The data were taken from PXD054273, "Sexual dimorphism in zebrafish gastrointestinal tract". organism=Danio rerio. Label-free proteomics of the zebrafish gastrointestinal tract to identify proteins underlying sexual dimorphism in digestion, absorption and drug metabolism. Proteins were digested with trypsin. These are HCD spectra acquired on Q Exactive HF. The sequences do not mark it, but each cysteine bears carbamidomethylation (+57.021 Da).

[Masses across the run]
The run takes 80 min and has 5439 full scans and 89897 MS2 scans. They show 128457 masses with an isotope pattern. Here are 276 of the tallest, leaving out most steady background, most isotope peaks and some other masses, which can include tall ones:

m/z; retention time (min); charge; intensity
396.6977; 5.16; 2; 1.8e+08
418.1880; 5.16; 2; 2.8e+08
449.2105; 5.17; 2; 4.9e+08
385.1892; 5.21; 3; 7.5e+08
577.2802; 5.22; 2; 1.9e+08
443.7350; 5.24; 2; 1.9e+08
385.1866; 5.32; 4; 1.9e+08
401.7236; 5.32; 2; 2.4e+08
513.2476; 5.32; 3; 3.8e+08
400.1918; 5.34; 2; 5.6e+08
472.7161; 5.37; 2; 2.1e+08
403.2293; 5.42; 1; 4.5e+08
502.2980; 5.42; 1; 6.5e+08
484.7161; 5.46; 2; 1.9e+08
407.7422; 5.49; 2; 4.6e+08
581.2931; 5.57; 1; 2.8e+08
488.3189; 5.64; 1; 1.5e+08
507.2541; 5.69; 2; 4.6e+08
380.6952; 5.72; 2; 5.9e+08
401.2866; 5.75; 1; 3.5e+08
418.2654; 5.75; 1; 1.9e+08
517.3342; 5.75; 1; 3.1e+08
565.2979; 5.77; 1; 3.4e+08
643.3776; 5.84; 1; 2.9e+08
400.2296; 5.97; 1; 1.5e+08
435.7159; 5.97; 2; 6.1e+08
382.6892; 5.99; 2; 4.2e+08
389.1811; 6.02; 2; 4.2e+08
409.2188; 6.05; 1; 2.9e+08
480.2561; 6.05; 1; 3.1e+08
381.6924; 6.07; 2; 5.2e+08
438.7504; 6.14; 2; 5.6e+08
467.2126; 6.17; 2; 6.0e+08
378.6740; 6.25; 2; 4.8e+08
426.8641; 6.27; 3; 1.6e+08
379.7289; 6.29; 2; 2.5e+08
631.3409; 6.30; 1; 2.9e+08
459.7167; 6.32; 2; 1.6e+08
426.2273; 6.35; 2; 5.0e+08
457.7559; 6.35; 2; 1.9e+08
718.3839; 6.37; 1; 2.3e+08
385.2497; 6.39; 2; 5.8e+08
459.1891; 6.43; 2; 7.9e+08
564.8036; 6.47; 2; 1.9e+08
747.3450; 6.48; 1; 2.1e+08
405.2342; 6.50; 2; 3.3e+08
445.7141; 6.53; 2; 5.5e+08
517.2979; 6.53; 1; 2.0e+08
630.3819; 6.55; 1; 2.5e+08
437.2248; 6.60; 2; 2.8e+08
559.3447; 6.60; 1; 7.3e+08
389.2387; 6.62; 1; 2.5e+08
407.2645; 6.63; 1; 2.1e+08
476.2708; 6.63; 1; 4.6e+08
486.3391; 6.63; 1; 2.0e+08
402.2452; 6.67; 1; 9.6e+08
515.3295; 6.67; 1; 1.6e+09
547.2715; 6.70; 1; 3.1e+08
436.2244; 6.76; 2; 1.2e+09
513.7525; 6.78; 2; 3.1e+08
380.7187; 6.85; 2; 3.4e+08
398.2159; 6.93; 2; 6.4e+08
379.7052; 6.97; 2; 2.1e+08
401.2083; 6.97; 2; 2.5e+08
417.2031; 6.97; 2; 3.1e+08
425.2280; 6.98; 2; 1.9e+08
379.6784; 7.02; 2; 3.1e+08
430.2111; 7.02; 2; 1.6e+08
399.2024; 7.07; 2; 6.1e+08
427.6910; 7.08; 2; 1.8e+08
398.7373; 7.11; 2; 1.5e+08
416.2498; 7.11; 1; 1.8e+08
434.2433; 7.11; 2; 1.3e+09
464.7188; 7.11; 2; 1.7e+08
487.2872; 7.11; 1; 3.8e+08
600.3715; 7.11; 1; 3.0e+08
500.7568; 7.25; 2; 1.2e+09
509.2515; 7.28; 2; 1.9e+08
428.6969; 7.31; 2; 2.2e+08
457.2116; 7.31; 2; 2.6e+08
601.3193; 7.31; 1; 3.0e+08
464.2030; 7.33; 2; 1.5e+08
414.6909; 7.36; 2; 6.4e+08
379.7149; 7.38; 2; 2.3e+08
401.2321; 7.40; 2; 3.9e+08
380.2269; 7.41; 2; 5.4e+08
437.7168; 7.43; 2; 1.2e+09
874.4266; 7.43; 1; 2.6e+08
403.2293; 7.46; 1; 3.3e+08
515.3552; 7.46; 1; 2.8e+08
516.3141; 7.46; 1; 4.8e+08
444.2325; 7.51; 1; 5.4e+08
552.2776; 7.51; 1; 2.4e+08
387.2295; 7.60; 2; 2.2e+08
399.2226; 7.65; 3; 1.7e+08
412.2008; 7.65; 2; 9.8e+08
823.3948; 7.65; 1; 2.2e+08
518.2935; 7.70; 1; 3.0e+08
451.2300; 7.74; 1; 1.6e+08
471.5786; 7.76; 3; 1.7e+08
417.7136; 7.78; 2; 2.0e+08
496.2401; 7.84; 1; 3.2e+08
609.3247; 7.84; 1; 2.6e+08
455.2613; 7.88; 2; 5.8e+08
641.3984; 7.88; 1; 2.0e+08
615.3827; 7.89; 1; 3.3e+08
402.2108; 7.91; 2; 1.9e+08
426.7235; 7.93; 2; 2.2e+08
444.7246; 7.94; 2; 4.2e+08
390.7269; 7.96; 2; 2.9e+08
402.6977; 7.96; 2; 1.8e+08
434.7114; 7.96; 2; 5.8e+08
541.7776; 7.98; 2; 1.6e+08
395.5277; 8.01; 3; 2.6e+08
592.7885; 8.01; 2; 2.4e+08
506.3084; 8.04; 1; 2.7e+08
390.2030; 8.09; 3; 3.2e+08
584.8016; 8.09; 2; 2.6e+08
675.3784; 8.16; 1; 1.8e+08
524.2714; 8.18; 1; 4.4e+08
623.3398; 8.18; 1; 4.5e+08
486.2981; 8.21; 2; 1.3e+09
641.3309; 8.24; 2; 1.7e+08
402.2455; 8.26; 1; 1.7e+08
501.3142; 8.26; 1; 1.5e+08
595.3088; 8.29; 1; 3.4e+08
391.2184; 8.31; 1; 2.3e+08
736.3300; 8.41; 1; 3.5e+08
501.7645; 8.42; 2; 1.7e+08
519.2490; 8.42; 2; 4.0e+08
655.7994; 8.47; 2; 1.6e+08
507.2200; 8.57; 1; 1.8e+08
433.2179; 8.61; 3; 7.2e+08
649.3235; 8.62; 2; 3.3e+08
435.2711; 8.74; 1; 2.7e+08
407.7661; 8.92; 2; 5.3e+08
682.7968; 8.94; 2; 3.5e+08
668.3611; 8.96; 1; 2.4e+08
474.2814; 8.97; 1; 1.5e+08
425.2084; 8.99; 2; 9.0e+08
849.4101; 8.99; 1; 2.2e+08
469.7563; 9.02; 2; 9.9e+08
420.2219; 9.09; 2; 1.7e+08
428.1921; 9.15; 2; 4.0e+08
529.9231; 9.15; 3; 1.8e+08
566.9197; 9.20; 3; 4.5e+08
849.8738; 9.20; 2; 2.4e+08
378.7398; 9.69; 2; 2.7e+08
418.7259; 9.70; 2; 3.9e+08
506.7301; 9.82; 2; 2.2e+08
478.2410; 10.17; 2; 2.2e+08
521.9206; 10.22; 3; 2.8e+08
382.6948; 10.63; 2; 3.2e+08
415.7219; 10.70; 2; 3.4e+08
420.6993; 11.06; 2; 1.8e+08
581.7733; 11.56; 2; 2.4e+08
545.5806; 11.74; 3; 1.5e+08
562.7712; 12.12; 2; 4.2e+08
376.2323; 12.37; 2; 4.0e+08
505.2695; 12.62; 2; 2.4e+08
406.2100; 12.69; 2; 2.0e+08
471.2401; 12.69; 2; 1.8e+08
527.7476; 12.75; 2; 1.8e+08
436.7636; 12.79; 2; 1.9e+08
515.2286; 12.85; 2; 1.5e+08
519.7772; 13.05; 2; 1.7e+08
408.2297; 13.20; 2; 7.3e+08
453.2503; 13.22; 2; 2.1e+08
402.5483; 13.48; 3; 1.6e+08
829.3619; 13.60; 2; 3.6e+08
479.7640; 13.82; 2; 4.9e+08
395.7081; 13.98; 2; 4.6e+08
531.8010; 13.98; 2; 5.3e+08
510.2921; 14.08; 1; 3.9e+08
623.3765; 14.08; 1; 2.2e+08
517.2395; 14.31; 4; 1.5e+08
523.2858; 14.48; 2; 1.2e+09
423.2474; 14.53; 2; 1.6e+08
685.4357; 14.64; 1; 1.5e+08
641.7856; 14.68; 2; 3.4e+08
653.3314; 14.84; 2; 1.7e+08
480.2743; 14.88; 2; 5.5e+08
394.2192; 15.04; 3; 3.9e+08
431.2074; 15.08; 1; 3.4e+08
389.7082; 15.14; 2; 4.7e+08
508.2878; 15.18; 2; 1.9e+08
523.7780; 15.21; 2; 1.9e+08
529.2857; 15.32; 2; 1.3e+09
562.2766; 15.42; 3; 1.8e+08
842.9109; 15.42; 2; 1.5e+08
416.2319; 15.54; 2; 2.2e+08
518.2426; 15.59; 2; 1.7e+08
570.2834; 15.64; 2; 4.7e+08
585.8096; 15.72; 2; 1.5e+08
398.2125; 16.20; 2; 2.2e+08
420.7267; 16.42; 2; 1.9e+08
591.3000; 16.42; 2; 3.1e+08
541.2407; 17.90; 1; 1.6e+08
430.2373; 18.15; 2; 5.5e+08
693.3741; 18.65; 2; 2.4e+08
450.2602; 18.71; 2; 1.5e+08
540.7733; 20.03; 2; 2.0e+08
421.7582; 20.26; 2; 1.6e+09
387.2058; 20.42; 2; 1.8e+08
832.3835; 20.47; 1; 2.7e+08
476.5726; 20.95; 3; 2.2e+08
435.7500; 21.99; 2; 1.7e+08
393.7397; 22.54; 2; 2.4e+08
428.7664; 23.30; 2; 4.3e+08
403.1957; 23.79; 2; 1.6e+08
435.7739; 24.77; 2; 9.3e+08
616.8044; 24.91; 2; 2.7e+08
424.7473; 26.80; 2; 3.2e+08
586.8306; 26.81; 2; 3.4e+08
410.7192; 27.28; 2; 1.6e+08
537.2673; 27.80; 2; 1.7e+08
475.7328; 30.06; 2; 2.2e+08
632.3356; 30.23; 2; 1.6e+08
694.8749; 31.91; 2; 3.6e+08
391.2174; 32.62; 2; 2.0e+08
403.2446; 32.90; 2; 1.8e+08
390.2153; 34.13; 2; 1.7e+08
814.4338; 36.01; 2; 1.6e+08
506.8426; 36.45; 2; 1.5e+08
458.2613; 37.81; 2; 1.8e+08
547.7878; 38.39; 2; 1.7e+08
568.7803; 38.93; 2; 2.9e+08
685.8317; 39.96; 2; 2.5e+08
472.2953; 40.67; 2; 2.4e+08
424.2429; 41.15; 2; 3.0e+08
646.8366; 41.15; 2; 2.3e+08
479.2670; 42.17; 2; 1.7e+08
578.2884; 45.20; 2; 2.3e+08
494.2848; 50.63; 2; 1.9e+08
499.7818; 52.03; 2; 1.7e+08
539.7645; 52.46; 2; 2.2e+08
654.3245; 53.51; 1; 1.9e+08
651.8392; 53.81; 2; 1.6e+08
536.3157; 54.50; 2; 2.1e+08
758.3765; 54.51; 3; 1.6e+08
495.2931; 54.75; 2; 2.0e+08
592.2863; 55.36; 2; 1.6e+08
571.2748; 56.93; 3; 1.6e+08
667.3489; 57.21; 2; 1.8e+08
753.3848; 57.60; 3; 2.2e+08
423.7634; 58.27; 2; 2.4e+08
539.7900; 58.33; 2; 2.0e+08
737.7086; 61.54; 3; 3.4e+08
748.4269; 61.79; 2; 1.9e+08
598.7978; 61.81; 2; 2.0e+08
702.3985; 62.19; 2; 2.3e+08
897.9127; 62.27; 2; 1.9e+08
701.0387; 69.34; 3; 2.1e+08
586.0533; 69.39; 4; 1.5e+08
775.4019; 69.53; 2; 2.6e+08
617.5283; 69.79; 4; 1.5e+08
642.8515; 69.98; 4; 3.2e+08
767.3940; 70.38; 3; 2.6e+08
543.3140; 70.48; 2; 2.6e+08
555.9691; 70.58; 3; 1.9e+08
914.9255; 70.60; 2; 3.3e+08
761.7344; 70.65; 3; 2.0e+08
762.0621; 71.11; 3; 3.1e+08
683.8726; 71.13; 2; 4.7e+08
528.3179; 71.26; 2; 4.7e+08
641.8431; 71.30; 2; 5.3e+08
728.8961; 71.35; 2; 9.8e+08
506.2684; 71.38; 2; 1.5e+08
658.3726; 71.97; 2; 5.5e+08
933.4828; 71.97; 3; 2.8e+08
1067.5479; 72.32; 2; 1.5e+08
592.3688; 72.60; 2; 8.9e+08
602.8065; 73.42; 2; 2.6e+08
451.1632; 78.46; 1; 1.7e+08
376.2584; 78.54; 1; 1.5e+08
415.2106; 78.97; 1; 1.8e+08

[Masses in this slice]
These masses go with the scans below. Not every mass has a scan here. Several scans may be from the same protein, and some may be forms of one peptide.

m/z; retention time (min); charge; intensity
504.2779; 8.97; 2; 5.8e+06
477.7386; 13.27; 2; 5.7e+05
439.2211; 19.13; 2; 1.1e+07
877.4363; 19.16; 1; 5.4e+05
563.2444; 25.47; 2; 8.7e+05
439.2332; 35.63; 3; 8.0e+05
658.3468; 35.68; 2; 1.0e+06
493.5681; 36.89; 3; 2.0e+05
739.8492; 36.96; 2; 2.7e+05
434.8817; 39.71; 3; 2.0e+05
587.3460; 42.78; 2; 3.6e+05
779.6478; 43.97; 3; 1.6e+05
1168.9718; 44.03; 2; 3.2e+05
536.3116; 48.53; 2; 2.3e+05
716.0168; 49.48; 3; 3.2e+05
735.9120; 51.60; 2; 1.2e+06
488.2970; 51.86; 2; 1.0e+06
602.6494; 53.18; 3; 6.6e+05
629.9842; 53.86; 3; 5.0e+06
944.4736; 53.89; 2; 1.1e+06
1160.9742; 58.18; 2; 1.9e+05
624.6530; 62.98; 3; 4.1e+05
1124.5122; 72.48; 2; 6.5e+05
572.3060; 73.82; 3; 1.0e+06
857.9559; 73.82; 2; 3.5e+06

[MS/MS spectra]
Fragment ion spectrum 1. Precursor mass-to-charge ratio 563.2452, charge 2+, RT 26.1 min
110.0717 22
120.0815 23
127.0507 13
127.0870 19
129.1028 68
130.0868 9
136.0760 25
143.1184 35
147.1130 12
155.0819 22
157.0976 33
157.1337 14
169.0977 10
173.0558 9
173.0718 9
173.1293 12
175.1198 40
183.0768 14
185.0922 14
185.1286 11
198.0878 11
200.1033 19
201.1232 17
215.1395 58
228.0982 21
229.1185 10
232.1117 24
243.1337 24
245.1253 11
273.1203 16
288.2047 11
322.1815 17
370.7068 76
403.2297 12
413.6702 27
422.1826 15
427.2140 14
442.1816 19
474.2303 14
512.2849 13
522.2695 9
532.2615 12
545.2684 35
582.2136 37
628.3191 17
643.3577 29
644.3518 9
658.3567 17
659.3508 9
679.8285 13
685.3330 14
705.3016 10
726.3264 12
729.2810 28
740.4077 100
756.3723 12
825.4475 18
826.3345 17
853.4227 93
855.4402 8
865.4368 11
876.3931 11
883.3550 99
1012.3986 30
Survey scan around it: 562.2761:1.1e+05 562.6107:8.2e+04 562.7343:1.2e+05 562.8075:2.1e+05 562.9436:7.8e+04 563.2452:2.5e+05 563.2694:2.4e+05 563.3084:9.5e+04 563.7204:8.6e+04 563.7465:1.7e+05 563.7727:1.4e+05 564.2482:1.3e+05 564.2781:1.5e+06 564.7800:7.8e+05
Peptide: IEGPFCSCR
Confidence: confident
Competing matches: nothing close
From: Phospholipid scramblase (si:ch211-71m22.1, A5WVT4)
Assignments:
mz,ion
120.08,imm F
175.12,y1
215.14,a2
243.13,b2
413.67,y6++
422.18,y3
442.18,y7++
582.21,y4
729.28,y5
826.33,y6
883.36,y7
1012.40,y8

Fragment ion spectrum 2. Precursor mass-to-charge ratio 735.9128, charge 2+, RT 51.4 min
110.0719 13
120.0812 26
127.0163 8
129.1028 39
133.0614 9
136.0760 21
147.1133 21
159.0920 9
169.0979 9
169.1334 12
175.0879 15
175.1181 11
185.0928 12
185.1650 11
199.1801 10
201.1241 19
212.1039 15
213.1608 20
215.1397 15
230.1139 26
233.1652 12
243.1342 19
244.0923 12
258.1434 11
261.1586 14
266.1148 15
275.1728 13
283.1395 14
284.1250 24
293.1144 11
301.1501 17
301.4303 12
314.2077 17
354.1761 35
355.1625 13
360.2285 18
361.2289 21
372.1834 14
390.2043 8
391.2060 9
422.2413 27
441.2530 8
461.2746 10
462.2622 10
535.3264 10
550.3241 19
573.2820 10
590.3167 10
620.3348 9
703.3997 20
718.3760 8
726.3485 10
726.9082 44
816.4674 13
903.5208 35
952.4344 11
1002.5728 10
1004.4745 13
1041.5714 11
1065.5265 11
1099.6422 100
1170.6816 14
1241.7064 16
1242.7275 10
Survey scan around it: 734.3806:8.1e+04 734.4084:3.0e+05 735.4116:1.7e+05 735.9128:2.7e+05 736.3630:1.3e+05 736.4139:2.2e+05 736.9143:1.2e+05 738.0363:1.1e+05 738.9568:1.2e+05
Peptide: QTAAPVSIIQTVDK
Confidence: confident
Competing matches: nothing close
From: Thy-1 cell surface antigen (thy1, A2BFD8)
Assignments:
mz,ion
129.10,y1-H2O
147.11,y1
169.10,int. AP
201.12,int. SI
212.10,b2-H2O
230.11,b2
283.14,b3-H2O
284.13,b3-NH3
301.15,b3
314.21,int. SII
354.18,b4-H2O
355.16,b4-NH3
372.18,b4
462.26,y4
550.32,y10++
573.28,y5-NH3
590.32,y5
703.40,y6
726.91,parent-H2O++
816.47,y7
903.52,y8
1002.57,y9
1099.64,y10
1170.68,y11
1241.71,y12

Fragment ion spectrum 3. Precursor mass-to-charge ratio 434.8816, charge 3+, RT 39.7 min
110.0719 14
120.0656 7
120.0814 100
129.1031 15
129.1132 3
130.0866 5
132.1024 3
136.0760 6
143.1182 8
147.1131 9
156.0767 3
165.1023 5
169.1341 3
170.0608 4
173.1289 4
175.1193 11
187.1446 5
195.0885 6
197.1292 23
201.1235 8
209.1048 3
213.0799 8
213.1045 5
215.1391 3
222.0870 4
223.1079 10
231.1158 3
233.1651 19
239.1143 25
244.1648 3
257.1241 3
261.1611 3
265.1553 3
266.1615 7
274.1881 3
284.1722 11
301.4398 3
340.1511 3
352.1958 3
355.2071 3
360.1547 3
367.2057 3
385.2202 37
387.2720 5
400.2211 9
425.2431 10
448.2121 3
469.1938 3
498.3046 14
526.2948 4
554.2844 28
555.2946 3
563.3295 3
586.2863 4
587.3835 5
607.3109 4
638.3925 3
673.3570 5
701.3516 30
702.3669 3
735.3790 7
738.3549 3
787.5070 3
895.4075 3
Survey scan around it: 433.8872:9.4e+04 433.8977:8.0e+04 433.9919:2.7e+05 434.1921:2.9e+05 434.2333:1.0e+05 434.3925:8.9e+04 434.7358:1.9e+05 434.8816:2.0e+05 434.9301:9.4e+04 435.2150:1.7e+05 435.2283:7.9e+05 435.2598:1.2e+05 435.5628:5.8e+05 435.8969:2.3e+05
Peptide: FIFCGDYRPK
Confidence: likely
Competing matches: nothing close
From: High mobility group box 1b (hmgb1b, X1WFI9), if the peptide is right
Assignments:
mz,ion
120.08,imm F
129.10,y1-H2O
129.11,imm R
130.09,y1-NH3
136.08,imm Y
147.11,y1
233.17,a2
244.16,y2
261.16,b2
448.21,y7++
563.33,y4
735.38,y6
895.41,y7

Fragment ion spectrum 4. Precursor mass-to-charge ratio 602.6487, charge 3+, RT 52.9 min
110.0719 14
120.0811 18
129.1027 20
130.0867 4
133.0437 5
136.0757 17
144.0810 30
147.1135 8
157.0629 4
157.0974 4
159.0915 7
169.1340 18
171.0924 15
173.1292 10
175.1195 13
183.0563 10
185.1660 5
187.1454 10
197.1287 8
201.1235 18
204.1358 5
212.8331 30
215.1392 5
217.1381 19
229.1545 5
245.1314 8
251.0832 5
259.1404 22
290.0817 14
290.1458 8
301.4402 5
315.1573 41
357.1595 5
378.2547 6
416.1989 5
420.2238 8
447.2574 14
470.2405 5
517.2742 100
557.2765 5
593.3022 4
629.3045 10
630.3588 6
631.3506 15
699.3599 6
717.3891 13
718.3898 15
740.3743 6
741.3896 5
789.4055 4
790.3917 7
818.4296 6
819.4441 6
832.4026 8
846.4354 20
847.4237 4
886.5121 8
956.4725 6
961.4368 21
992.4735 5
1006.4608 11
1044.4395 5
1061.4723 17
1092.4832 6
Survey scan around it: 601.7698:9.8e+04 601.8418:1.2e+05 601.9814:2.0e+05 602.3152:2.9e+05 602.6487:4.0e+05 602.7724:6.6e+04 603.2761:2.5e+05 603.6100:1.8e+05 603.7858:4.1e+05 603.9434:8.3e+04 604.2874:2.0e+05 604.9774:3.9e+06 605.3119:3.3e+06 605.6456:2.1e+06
Peptide: unknown

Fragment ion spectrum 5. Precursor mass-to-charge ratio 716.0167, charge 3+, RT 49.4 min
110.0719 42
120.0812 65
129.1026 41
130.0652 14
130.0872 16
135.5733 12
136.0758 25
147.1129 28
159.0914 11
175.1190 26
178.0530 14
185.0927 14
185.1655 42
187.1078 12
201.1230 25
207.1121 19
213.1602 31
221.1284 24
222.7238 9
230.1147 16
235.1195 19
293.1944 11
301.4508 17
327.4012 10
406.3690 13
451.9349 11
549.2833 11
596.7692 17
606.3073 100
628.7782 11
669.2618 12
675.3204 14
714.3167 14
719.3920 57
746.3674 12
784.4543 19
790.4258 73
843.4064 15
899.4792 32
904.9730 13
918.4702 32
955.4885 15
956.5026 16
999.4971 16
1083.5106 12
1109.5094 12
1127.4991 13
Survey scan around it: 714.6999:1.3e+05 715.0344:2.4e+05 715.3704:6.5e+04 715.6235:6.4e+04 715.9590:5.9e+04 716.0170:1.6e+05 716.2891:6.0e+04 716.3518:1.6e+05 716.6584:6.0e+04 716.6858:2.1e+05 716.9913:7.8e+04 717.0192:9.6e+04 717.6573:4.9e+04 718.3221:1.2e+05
Peptide: LVFDHQNDGTTQALGTCLR
Confidence: probable
Competing matches: nothing close
From: Protein ERGIC-53 precursor (lman1, A0AB13A3S9)
Assignments:
mz,ion
110.07,imm H
120.08,imm F
175.12,y1
185.17,a2
213.16,b2
230.11,int. TQ
549.28,y4
606.31,y5
719.39,y6
790.43,y7
918.47,y8
1109.51,b10-H2O
1127.50,b10

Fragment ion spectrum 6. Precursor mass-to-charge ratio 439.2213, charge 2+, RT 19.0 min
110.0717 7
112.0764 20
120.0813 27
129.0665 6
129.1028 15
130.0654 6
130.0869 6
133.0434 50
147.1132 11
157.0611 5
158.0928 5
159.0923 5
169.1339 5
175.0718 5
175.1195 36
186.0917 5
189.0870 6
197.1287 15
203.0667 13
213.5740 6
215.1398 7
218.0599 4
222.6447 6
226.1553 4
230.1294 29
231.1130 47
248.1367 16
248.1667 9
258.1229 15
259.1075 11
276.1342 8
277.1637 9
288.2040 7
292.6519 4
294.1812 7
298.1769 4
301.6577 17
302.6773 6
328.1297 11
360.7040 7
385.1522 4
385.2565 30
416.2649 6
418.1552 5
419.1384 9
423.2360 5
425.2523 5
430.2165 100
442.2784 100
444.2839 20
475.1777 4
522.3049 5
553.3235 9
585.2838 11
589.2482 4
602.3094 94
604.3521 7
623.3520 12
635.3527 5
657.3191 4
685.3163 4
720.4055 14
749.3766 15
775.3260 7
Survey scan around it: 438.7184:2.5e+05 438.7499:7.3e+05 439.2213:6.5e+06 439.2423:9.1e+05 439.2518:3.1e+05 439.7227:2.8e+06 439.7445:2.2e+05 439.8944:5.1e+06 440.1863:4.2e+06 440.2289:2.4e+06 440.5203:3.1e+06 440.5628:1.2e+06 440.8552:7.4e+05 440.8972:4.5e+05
Peptide: QFCGPLR
Confidence: confident
Competing matches: nothing close
From: Phospholipid scramblase (si:ch211-71m22.1, A5WVT4)
Assignments:
mz,ion
120.08,imm F
133.04,imm C(cam)
158.09,y1-NH3
175.12,y1
218.06,int. CG
248.14,a2
258.12,b2-H2O
259.11,b2-NH3
276.13,b2
288.20,y2
301.66,y5++
385.26,y3
418.16,b3-H2O
419.14,b3-NH3
425.25,y4-NH3
430.22,parent-H2O++
442.28,y4
475.18,b4-H2O
585.28,y5-NH3
602.31,y5
685.32,b6-H2O
749.38,y6

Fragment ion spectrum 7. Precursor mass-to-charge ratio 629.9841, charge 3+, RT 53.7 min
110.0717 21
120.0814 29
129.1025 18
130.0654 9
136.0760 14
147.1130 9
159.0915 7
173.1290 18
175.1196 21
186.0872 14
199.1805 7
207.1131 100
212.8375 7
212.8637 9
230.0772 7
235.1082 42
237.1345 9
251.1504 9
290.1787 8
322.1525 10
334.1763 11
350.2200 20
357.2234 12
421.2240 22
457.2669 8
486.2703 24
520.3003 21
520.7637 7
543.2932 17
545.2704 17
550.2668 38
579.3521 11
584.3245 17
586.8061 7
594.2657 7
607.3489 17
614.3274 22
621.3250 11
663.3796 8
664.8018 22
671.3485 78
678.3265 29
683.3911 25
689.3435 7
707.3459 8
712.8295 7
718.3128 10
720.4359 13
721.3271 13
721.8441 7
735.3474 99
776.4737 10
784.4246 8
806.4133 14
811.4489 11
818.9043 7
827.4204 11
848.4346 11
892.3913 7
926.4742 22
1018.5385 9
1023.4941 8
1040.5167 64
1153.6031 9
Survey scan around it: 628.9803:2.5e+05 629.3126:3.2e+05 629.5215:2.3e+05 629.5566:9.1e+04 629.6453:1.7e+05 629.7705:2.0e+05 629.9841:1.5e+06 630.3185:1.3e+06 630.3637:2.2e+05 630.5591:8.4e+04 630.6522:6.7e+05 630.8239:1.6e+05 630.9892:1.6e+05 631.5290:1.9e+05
Peptide: SFVIHVQDNLGQEVM[+15.9949]R
Confidence: confident
Competing matches: nothing close
From: Phospholipid scramblase (si:ch211-71m22.1, A5WVT4)
Assignments:
mz,ion
110.07,imm H
120.08,imm F
175.12,y1
186.09,int. GQ
207.11,a2
230.08,int. DN
235.11,b2
237.13,int. HV
251.15,int. IH
322.15,y2
334.18,b3
350.22,int. VIH
357.22,y3-CH4SO
421.22,y3
486.27,y4-CH4SO
520.76,b9++
550.27,y4
584.32,b5
614.33,y5-CH4SO
671.35,y6-CH4SO
678.33,y5
683.39,b6
712.83,y12-NH3++
735.35,y6
811.45,b7
818.90,y14-NH3++
827.42,y14++
848.43,y7
926.47,b8
1023.49,b9-NH3
1040.52,b9
1153.60,b10

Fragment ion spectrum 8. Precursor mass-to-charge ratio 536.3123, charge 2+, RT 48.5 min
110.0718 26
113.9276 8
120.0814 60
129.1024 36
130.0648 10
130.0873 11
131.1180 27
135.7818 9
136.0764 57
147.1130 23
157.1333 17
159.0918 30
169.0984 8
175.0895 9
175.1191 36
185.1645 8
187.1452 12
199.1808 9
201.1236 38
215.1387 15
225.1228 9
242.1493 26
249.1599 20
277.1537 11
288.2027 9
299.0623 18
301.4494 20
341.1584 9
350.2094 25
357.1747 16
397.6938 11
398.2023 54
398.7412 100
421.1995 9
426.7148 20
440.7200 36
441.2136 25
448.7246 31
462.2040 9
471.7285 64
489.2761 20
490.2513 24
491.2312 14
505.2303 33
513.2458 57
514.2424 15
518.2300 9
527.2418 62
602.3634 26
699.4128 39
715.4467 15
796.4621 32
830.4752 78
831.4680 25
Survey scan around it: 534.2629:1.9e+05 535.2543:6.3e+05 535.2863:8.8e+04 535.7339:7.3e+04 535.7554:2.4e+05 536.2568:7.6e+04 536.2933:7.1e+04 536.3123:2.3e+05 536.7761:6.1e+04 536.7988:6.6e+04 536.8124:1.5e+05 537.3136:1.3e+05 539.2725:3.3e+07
Peptide: LQDLINSIR
Confidence: probable
Competing matches: nothing close
From: Beta-1,4 N-acetylgalactosaminyltransferase (b4galnt1a, A1L229)
Assignments:
mz,ion
175.12,y1
225.12,b2-NH3
242.15,b2
288.20,y2
357.17,b3
489.28,y4
602.36,y5
715.45,y6
830.48,y7

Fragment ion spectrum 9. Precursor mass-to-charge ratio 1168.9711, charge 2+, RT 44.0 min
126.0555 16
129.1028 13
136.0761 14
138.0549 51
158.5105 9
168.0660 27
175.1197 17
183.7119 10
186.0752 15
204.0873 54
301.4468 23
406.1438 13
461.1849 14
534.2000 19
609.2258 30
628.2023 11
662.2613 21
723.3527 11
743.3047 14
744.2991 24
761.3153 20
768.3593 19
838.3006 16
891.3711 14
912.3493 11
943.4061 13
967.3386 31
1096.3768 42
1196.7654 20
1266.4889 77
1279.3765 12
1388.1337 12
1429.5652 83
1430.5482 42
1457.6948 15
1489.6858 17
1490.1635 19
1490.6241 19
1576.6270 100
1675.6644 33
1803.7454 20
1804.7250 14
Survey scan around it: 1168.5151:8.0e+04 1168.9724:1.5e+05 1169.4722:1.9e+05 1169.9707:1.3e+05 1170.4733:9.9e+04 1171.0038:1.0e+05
Peptide: NSM[+15.9949]GQQVFYVAEENDCCNR
Confidence: confident
Competing matches: nothing close
From: Phospholipid scramblase (si:ch211-71m22.1, A5WVT4)
Assignments:
mz,ion
136.08,imm Y
175.12,y1
406.14,b4
461.18,int. M[+15.9949]GQQ
534.20,b5
609.23,y4
662.26,b6
743.30,b7-H2O
744.30,b7-NH3
761.32,b7
838.30,y6
891.37,b8-NH3
967.34,y7
1096.38,y8
1266.49,y10
1429.57,y11
1576.63,y12
1675.66,y13
1803.75,y14

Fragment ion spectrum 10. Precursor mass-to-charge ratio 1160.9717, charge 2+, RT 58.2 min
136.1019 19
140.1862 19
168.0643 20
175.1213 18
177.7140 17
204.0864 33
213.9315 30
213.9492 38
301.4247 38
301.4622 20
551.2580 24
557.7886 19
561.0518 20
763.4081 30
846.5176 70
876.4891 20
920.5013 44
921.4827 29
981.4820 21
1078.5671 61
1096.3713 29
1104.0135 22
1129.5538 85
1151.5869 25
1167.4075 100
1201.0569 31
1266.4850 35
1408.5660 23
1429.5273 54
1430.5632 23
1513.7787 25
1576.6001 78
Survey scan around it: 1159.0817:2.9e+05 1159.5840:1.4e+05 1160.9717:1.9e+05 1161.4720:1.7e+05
Relative to scan 9, the neutral mass is about 16.00 Da lighter. Recurring here: that scan's y1, y8, y10 and y12.
Peptide: NSMGQQVFYVAEENDCCNR
Confidence: probable
Competing matches: nothing close
From: Phospholipid scramblase (si:ch211-71m22.1, A5WVT4)
Assignments:
mz,ion
175.12,y1
1096.37,y8
1167.41,y9
1266.49,y10
1429.53,y11
1576.60,y12

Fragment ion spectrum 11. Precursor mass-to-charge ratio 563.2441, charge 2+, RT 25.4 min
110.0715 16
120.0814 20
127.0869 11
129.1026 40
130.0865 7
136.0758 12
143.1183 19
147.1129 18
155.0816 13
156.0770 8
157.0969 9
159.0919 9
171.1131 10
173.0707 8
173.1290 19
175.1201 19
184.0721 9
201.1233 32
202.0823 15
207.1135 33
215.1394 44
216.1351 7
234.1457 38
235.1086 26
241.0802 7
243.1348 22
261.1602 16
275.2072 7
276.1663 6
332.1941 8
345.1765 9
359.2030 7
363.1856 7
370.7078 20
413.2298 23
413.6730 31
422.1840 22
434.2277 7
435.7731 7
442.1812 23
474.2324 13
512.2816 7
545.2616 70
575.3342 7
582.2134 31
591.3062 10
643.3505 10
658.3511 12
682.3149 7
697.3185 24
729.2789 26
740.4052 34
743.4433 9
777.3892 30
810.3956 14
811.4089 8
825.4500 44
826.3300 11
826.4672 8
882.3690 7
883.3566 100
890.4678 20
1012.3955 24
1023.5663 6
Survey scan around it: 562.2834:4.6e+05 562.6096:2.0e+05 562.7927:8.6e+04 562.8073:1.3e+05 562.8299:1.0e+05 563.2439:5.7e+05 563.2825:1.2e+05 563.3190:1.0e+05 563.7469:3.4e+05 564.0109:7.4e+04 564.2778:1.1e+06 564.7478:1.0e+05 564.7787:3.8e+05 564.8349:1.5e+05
Same precursor as scan 1. Recurring here: scan 1's y3, y4, y5, y6, y6++, y7, y7++ and y8.
Peptide: IEGPFCSCR
Confidence: confident
Competing matches: nothing close
From: Phospholipid scramblase (si:ch211-71m22.1, A5WVT4)
Assignments:
mz,ion
120.08,imm F
175.12,y1
215.14,a2
243.13,b2
413.67,y6++
422.18,y3
442.18,y7++
582.21,y4
729.28,y5
826.33,y6
883.36,y7
1012.40,y8

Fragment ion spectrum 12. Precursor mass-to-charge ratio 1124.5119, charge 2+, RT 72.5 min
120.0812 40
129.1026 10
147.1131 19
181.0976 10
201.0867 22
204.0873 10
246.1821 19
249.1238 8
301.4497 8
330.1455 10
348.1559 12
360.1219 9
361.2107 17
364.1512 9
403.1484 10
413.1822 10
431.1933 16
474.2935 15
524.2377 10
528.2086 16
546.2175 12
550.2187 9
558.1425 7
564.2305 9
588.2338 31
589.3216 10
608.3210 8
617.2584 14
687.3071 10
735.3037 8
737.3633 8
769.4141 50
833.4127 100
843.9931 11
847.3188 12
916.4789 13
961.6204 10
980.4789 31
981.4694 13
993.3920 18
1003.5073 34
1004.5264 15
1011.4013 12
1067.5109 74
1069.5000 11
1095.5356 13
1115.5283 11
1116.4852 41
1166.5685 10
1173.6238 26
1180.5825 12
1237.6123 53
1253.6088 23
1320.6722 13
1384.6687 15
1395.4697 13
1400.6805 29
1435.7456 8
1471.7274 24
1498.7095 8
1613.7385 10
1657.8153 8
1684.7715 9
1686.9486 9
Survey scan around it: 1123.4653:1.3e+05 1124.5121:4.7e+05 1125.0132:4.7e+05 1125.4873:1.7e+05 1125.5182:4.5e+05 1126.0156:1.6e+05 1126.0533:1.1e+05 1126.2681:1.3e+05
Peptide: EAFTDADNFGISFPM[+15.9949]DLDVK
Confidence: confident
Competing matches: nothing close
From: Phospholipid scramblase (si:ch211-71m22.1, A5WVT4)
Assignments:
mz,ion
120.08,imm F
129.10,y1-H2O
147.11,y1
201.09,b2
246.18,y2
249.12,int. FT
330.15,b3-H2O
348.16,b3
360.12,int. PM[+15.9949]D
361.21,y3
364.15,int. FTD
403.15,int. TDAD
431.19,b4-H2O
474.29,y4
546.22,b5-H2O
564.23,b5
588.23,int. PM[+15.9949]DLD
589.32,y5
617.26,b6-H2O
687.31,int. PM[+15.9949]DLDV
769.41,y7-CH4SO
833.41,y7
847.32,b8-NH3
916.48,y8-CH4SO
980.48,y8
993.39,b9-H2O
1003.51,y9-CH4SO
1011.40,b9
1067.51,y9
1173.62,y11-CH4SO
1180.58,y10
1237.61,y11
1384.67,y12
1498.71,y13
1613.74,y14
1684.77,y15
Looks chimeric with: QCGSCWAFSATGSLEGQTFR, 2+, precursor 1125.49. Ions: y6 737.36, y12 1253.61, y13 1400.68, y14 1471.73

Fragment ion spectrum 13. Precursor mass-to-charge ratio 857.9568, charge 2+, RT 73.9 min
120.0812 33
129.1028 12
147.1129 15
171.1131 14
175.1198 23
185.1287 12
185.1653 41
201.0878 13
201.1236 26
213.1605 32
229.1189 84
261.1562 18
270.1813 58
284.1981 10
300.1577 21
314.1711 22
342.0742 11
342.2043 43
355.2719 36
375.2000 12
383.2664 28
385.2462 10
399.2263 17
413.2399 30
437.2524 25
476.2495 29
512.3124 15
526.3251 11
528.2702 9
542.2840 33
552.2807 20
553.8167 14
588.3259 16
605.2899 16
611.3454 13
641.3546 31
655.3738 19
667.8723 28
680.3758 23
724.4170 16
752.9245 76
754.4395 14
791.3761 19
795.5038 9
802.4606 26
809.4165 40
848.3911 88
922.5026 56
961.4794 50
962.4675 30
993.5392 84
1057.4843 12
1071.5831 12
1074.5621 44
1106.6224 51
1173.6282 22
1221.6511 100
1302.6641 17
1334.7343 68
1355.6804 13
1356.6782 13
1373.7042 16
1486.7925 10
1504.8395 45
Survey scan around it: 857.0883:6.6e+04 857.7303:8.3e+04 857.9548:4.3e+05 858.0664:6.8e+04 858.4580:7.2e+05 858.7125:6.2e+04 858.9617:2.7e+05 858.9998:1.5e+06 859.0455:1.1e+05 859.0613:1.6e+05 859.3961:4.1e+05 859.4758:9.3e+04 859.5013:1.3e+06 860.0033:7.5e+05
Peptide: VELAEVILGWETNNK
Confidence: confident
Competing matches: nothing close
From: Phospholipid scramblase (si:ch211-71m22.1, A5WVT4)
Assignments:
mz,ion
129.10,y1-H2O
147.11,y1
171.11,int. LG
185.13,int. LA
185.17,int. VI-CO
201.09,int. AE
201.12,a2
213.16,int. VI
229.12,b2
261.16,y2
284.20,int. ILG
300.16,int. AEV
314.17,int. ELA
342.20,b3
375.20,y3
383.27,int. VILG
385.25,a4
413.24,b4
476.25,y4
542.28,b5
605.29,y5
641.35,b6
754.44,b7
791.38,y6
848.39,y7
961.48,y8
1074.56,y9
1173.63,y10
1221.65,b11-H2O
1302.66,y11
1356.68,y12-NH3
1373.70,y12
1486.79,y13

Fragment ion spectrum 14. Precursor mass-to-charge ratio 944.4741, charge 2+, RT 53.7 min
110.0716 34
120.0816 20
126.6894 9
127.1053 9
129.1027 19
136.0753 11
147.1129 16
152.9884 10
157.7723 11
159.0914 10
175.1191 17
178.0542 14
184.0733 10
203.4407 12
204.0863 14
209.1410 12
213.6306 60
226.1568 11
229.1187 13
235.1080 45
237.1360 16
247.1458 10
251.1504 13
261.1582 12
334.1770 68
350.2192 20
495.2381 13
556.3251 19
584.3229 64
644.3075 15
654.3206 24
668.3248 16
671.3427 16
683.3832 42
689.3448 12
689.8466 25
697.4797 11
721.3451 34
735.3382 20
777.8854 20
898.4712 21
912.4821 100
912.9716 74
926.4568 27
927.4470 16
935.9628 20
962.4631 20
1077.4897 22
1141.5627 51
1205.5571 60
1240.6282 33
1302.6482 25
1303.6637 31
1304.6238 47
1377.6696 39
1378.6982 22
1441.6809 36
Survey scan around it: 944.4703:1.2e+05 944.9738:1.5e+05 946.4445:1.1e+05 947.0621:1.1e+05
Same neutral mass as scan 7, in a different charge state and at about the same time. Shared peaks include that scan's b2, b3, b5, b6, b8, y1 and y6.
Peptide: SFVIHVQDNLGQEVM[+15.9949]R
Confidence: confident
Competing matches: nothing close
From: Phospholipid scramblase (si:ch211-71m22.1, A5WVT4)
Assignments:
mz,ion
110.07,imm H
120.08,imm F
175.12,y1
209.14,int. HV-CO
229.12,int. EV
235.11,b2
237.14,int. HV
247.15,int. FV
251.15,int. IH
334.18,b3
350.22,int. VIH
556.33,a5
584.32,b5
644.31,y11-NH3++
671.34,y6-CH4SO
683.38,b6
689.34,y12-CH4SO++
721.35,y12++
735.34,y6
777.89,y13++
898.47,a8
926.46,b8
935.96,parent-NH3++
962.46,y8
1077.49,y9
1141.56,y10-CH4SO
1205.56,y10
1240.63,y11-CH4SO
1304.62,y11
1441.68,y12

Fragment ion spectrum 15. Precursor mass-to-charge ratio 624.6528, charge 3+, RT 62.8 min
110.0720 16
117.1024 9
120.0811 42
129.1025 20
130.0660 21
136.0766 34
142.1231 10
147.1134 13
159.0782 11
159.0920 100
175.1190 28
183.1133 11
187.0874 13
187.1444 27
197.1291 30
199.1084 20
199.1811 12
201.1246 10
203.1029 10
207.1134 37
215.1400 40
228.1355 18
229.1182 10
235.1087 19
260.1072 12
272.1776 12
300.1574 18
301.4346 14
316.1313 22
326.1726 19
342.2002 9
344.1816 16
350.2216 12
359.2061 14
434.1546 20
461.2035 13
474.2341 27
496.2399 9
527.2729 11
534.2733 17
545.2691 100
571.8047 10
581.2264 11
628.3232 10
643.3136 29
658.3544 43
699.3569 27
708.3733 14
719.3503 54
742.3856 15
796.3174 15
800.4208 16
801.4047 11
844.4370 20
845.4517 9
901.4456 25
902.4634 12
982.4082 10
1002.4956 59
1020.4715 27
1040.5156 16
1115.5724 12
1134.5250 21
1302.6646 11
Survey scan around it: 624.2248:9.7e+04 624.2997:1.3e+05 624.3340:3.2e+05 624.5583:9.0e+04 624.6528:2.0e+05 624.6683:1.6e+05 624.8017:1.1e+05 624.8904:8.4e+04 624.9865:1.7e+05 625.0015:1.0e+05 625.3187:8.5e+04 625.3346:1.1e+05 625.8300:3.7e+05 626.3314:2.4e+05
Against scan 7, the neutral mass is about 15.99 Da lighter. Recurring here: that scan's b2, b9 and y1. Shifted by that mass: that scan's y4 to 534.27, y6 to 719.35.
Peptide: SFVIHVQDNLGQEVMR
Confidence: probable
Competing matches: nothing close
From: Phospholipid scramblase (si:ch211-71m22.1, A5WVT4)
Assignments:
mz,ion
110.07,imm H
120.08,imm F
175.12,y1
207.11,a2
235.11,b2
342.20,b6++
534.27,y4
719.35,y6
1040.52,b9

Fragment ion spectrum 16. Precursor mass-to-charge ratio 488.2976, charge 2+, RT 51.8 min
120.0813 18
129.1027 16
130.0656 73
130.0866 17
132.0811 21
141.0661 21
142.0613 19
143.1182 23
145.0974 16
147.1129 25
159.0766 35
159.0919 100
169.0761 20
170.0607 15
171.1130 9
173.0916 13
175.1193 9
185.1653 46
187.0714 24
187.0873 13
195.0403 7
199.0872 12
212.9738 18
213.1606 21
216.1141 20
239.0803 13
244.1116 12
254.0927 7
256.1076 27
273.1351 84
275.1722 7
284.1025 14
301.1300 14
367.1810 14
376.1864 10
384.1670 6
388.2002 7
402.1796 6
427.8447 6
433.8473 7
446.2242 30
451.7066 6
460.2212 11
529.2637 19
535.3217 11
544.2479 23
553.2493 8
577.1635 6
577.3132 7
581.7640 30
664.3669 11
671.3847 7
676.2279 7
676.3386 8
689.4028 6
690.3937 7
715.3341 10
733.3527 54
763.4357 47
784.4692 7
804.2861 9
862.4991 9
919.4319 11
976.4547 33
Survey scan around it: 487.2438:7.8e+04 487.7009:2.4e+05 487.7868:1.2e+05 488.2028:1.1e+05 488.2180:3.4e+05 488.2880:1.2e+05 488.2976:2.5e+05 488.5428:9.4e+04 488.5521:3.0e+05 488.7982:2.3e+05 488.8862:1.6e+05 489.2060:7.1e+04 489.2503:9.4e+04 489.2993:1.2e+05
Peptide: IVVEFLQK
Confidence: confident
Competing matches: nothing close
From: DNA (cytosine-5)-methyltransferase (dnmt1, A0A8M6YUX4)
Assignments:
mz,ion
120.08,imm F
129.10,y1-H2O
130.09,y1-NH3
147.11,y1
185.17,a2
213.16,b2
275.17,y2
535.32,y4
664.37,y5
763.44,y6
862.50,y7

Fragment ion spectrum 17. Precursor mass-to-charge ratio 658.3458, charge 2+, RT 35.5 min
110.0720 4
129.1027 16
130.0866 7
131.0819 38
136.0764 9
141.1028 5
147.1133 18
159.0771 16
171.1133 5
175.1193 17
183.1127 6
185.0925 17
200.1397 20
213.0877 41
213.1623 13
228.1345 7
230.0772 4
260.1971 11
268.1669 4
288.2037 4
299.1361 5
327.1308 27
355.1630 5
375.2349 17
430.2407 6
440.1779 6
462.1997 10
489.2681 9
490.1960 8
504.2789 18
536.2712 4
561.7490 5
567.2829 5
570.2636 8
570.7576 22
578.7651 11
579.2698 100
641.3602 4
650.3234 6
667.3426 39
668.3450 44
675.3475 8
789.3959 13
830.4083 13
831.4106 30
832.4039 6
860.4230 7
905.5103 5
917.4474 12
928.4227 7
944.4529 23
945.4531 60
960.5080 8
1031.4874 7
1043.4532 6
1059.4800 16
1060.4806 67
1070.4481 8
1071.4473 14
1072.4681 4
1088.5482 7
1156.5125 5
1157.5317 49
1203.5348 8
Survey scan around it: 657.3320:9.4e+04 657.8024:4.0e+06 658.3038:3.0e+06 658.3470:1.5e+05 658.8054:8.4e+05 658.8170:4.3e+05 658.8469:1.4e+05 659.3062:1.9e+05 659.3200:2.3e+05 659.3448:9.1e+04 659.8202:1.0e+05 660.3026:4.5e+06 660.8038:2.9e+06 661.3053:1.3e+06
Peptide: NLQDDLKDNIK
Confidence: probable
Competing matches: nothing close
From: Transmembrane protein 181 isoform X1 (tmem181, A0AC58J723)
Assignments:
mz,ion
129.10,y1-H2O
130.09,y1-NH3
147.11,y1
200.14,a2
228.13,b2
260.20,y2
489.27,y4
536.27,y9-NH3++
960.51,y8

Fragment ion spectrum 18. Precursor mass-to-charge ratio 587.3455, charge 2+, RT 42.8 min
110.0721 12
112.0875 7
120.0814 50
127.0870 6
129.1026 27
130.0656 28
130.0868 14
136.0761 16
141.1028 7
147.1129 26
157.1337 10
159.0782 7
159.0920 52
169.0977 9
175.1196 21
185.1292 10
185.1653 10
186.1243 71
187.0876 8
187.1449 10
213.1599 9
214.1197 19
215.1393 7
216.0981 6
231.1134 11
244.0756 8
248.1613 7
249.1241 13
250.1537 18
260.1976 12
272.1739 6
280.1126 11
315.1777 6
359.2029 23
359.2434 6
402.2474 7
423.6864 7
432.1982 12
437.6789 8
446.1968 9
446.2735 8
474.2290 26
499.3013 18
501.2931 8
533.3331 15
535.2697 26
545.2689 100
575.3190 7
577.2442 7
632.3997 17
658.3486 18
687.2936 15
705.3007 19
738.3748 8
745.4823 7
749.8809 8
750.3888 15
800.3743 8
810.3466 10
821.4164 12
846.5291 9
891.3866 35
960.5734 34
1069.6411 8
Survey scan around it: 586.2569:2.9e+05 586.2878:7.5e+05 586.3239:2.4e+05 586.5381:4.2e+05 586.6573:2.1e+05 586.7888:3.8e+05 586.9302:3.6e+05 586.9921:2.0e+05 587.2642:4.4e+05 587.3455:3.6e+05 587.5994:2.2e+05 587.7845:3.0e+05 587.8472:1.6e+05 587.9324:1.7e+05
Peptide: NVNTLVTIATK
Confidence: confident
Competing matches: nothing close
From: Beta-1,4 N-acetylgalactosaminyltransferase (b4galnt1a, A1L229)
Assignments:
mz,ion
129.10,y1-H2O
130.09,y1-NH3
147.11,y1
186.12,a2
214.12,b2
248.16,y2
533.33,y5
632.40,y6
745.48,y7
846.53,y8
960.57,y9

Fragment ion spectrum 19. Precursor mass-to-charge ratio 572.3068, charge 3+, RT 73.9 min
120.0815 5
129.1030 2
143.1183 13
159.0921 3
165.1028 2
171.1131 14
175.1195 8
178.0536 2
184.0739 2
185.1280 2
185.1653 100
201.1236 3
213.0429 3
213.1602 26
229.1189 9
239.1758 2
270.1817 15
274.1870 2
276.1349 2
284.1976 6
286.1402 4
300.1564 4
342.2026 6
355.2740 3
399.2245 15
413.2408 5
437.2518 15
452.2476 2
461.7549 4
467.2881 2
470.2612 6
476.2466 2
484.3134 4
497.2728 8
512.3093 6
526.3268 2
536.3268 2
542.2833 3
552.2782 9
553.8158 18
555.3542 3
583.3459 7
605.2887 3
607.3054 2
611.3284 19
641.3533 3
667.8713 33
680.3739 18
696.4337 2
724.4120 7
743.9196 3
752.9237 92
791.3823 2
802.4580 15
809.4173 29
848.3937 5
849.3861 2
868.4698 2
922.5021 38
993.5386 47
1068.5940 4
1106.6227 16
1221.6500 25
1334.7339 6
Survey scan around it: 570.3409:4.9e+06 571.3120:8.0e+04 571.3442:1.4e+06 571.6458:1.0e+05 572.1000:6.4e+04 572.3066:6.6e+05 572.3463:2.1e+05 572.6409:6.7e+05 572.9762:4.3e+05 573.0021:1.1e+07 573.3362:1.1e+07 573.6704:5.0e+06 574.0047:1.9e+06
The same neutral mass as scan 13, at another charge and at about the same time. The peaks in common include scan 13's b2, b3, b4, b5, b6, y4, y5 and y7.
Peptide: VELAEVILGWETNNK
Confidence: probable
Competing matches: nothing close
From: Phospholipid scramblase (si:ch211-71m22.1, A5WVT4)
Assignments:
mz,ion
129.10,y1-H2O
159.09,imm W
201.12,a2
229.12,b2
342.20,b3
413.24,b4
476.25,y4
542.28,b5
605.29,y5
641.35,b6
848.39,y7
1221.65,b11-H2O
Looks chimeric with: LVGLLDLALEKDYVR, 3+, precursor 573.00. Ions: y1 175.12, b2 213.16, b3 270.18, y2 274.19, y3 437.25, y4 552.28, y5 680.37, y6 809.42, y7 922.50, y8 993.54, y9 1106.62, y11 1334.73

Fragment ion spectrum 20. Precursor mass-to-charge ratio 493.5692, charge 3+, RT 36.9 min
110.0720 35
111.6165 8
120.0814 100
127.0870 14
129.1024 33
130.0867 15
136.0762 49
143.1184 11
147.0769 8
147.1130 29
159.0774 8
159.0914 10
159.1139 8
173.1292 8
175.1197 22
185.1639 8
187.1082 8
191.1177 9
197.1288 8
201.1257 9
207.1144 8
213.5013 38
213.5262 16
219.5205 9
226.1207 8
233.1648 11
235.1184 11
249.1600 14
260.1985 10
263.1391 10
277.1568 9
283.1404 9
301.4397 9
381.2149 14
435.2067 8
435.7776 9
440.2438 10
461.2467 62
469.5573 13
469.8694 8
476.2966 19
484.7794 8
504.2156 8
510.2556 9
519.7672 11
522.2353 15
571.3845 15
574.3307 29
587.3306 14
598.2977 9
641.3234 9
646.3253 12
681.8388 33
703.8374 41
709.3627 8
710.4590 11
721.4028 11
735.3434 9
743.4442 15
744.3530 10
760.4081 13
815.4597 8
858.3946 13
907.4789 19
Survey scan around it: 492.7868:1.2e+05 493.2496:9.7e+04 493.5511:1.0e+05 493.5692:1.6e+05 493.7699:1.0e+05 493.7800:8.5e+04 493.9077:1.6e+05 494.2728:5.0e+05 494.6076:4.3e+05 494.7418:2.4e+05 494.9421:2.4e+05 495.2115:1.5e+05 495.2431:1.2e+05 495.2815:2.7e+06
Peptide: HPEASVNFSEFSK
Confidence: confident
Competing matches: nothing close
From: High mobility group box 1b (hmgb1b, X1WFI9)
Assignments:
mz,ion
110.07,imm H
120.08,imm F
129.10,y1-H2O
130.09,y1-NH3
147.11,y1
235.12,b2
381.21,y3
435.21,b4
504.22,b5-H2O
510.26,y4
522.24,b5
735.34,b7
744.35,y6
858.39,y7
Looks chimeric with: FKHLAYFIGTQR, 3+, precursor 494.27. Ions: y1 175.12, y4 461.25, y5 574.33, y6 721.40, b7 907.48

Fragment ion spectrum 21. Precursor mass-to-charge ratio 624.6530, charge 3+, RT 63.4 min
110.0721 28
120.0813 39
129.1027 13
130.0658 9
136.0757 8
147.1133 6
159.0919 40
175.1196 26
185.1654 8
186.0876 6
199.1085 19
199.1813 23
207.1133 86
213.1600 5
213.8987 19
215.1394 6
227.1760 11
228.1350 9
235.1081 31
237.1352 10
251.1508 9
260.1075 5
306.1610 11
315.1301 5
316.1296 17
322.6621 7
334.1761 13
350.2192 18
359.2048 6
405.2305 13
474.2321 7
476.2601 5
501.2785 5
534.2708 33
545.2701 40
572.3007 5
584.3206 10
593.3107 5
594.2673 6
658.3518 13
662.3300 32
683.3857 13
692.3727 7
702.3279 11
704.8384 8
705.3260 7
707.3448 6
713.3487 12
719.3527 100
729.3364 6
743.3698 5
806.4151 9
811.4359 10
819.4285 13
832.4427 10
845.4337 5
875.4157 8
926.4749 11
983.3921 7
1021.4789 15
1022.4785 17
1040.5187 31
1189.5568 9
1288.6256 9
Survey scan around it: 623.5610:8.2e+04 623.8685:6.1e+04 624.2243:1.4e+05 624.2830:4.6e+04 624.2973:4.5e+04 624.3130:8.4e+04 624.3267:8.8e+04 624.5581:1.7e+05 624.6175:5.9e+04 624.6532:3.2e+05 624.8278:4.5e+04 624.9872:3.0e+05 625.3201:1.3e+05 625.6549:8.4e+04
Same precursor as scan 15. Recurring here: scan 15's b2, b9, y1, y4 and y6.
Peptide: SFVIHVQDNLGQEVMR
Confidence: confident
Competing matches: nothing close
From: Phospholipid scramblase (si:ch211-71m22.1, A5WVT4)
Assignments:
mz,ion
110.07,imm H
120.08,imm F
175.12,y1
185.17,int. VI-CO
186.09,int. GQ
207.11,a2
213.16,int. VI
228.14,int. VQ
235.11,b2
237.14,int. HV
251.15,int. IH
306.16,y2
315.13,int. GQE
322.66,y5-H2O++
334.18,b3
350.22,int. VIH
405.23,y3
534.27,y4
584.32,b5
662.33,y5
683.39,b6
702.33,y6-NH3
704.84,y12-NH3++
713.35,y12++
719.35,y6
811.44,b7
819.43,y14++
832.44,y7
926.47,b8
1040.52,b9
1189.56,y10
1288.63,y11

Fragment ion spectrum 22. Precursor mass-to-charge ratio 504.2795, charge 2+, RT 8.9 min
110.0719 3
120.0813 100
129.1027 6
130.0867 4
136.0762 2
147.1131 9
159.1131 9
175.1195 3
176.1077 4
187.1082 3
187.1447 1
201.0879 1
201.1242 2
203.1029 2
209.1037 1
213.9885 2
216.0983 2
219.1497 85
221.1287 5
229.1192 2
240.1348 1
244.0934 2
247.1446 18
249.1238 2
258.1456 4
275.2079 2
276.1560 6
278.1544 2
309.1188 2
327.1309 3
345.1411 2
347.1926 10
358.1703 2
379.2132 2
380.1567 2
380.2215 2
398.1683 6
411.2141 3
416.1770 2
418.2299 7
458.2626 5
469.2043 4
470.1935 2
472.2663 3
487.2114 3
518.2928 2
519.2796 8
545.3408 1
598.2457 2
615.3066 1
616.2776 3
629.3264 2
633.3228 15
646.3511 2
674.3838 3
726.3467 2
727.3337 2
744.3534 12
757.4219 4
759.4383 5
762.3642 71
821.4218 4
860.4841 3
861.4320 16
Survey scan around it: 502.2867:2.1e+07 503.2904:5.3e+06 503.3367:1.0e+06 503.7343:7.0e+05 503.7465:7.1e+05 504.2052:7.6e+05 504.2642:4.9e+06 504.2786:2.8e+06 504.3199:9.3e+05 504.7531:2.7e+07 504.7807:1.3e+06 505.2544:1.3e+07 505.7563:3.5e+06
Peptide: FTIQNEKK
Confidence: confident
Competing matches: nothing close
From: Phospholipid scramblase (si:ch211-71m22.1, A5WVT4)
Assignments:
mz,ion
120.08,imm F
129.10,y1-H2O
130.09,y1-NH3
147.11,y1
221.13,a2
249.12,b2
275.21,y2
380.22,y6++
518.29,y4
629.33,y5-NH3
646.35,y5
759.44,y6
860.48,y7
Looks chimeric with: FVENTAAEK, 2+, precursor 504.75. Ions: b2 247.14, y2 276.16, y3 347.19, y4 418.23, y5 519.28, y6 633.32, y7 762.36, y8 861.43

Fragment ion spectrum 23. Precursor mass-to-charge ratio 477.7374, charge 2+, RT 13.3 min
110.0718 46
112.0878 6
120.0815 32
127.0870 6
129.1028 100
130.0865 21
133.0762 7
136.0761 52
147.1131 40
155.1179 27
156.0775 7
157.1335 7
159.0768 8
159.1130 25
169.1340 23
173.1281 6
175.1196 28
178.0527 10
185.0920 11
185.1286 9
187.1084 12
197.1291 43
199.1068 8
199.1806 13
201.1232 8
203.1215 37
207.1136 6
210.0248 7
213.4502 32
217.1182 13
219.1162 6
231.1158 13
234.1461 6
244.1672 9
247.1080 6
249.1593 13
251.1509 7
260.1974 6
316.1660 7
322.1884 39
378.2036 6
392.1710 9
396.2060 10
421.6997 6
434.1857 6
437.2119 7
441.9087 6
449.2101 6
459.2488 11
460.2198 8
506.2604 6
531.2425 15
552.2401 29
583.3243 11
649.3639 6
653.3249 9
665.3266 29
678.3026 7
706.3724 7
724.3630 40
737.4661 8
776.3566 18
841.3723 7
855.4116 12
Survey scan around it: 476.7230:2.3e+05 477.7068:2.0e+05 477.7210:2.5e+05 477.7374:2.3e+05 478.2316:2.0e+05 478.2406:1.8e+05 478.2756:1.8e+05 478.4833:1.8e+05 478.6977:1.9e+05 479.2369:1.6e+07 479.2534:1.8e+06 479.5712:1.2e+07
Peptide: VMAFQGSSK
Confidence: confident
Competing matches: nothing close
From: Legumain (lgmn, Q6NYJ7)
Assignments:
mz,ion
120.08,imm F
129.10,y1-H2O
130.09,y1-NH3
147.11,y1
203.12,a2
217.12,y2-NH3
231.12,b2
234.15,y2
378.20,y4
506.26,y5
653.32,y6
724.36,y7
855.41,y8

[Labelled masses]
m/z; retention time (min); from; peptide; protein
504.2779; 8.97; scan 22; FTIQNEKK; si:ch211-71m22.1
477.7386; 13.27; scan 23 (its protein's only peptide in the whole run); VMAFQGSSK; lgmn (rests on one peptide)
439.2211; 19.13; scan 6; QFCGPLR; si:ch211-71m22.1
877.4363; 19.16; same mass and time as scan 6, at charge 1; QFCGPLR; si:ch211-71m22.1
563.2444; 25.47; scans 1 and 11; IEGPFCSCR; si:ch211-71m22.1
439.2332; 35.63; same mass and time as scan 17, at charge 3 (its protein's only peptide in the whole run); NLQDDLKDNIK; tmem181 (rests on one peptide)
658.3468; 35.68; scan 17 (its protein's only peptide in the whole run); NLQDDLKDNIK; tmem181 (rests on one peptide)
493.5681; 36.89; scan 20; HPEASVNFSEFSK; hmgb1b
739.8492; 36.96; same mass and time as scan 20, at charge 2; HPEASVNFSEFSK; hmgb1b
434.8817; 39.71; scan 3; FIFCGDYRPK (uncertain); hmgb1b, if the peptide is right
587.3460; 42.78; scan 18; NVNTLVTIATK; b4galnt1a
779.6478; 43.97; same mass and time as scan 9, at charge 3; NSM[+15.9949]GQQVFYVAEENDCCNR; si:ch211-71m22.1
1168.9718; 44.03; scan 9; NSM[+15.9949]GQQVFYVAEENDCCNR; si:ch211-71m22.1
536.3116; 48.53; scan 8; LQDLINSIR; b4galnt1a
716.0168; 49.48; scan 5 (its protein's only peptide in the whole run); LVFDHQNDGTTQALGTCLR; lman1 (rests on one peptide)
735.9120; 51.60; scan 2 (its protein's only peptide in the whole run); QTAAPVSIIQTVDK; thy1 (rests on one peptide)
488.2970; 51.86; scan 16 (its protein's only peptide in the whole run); IVVEFLQK; dnmt1 (rests on one peptide)
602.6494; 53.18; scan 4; no label; -
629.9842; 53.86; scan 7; SFVIHVQDNLGQEVM[+15.9949]R; si:ch211-71m22.1
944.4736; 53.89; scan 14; SFVIHVQDNLGQEVM[+15.9949]R; si:ch211-71m22.1
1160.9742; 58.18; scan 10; NSMGQQVFYVAEENDCCNR; si:ch211-71m22.1
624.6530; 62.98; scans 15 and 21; SFVIHVQDNLGQEVMR; si:ch211-71m22.1
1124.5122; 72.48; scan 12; EAFTDADNFGISFPM[+15.9949]DLDVK; si:ch211-71m22.1
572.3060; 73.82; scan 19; VELAEVILGWETNNK; si:ch211-71m22.1
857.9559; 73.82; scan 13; VELAEVILGWETNNK; si:ch211-71m22.1

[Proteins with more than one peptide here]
- Scans 1, 6, 7, 9, 10, 11, 12, 13, 14, 15, 19, 21 and 22: 7 peptides of Phospholipid scramblase (si:ch211-71m22.1, A5WVT4). These scans cover residues 68-82, 87-128, 171-178, 184-192 and 223-242 of its 263 residues.
- Scans 8 and 18: 2 peptides of Beta-1,4 N-acetylgalactosaminyltransferase (b4galnt1a, A1L229). These scans cover residues 274-284 and 292-300 of its 532 residues.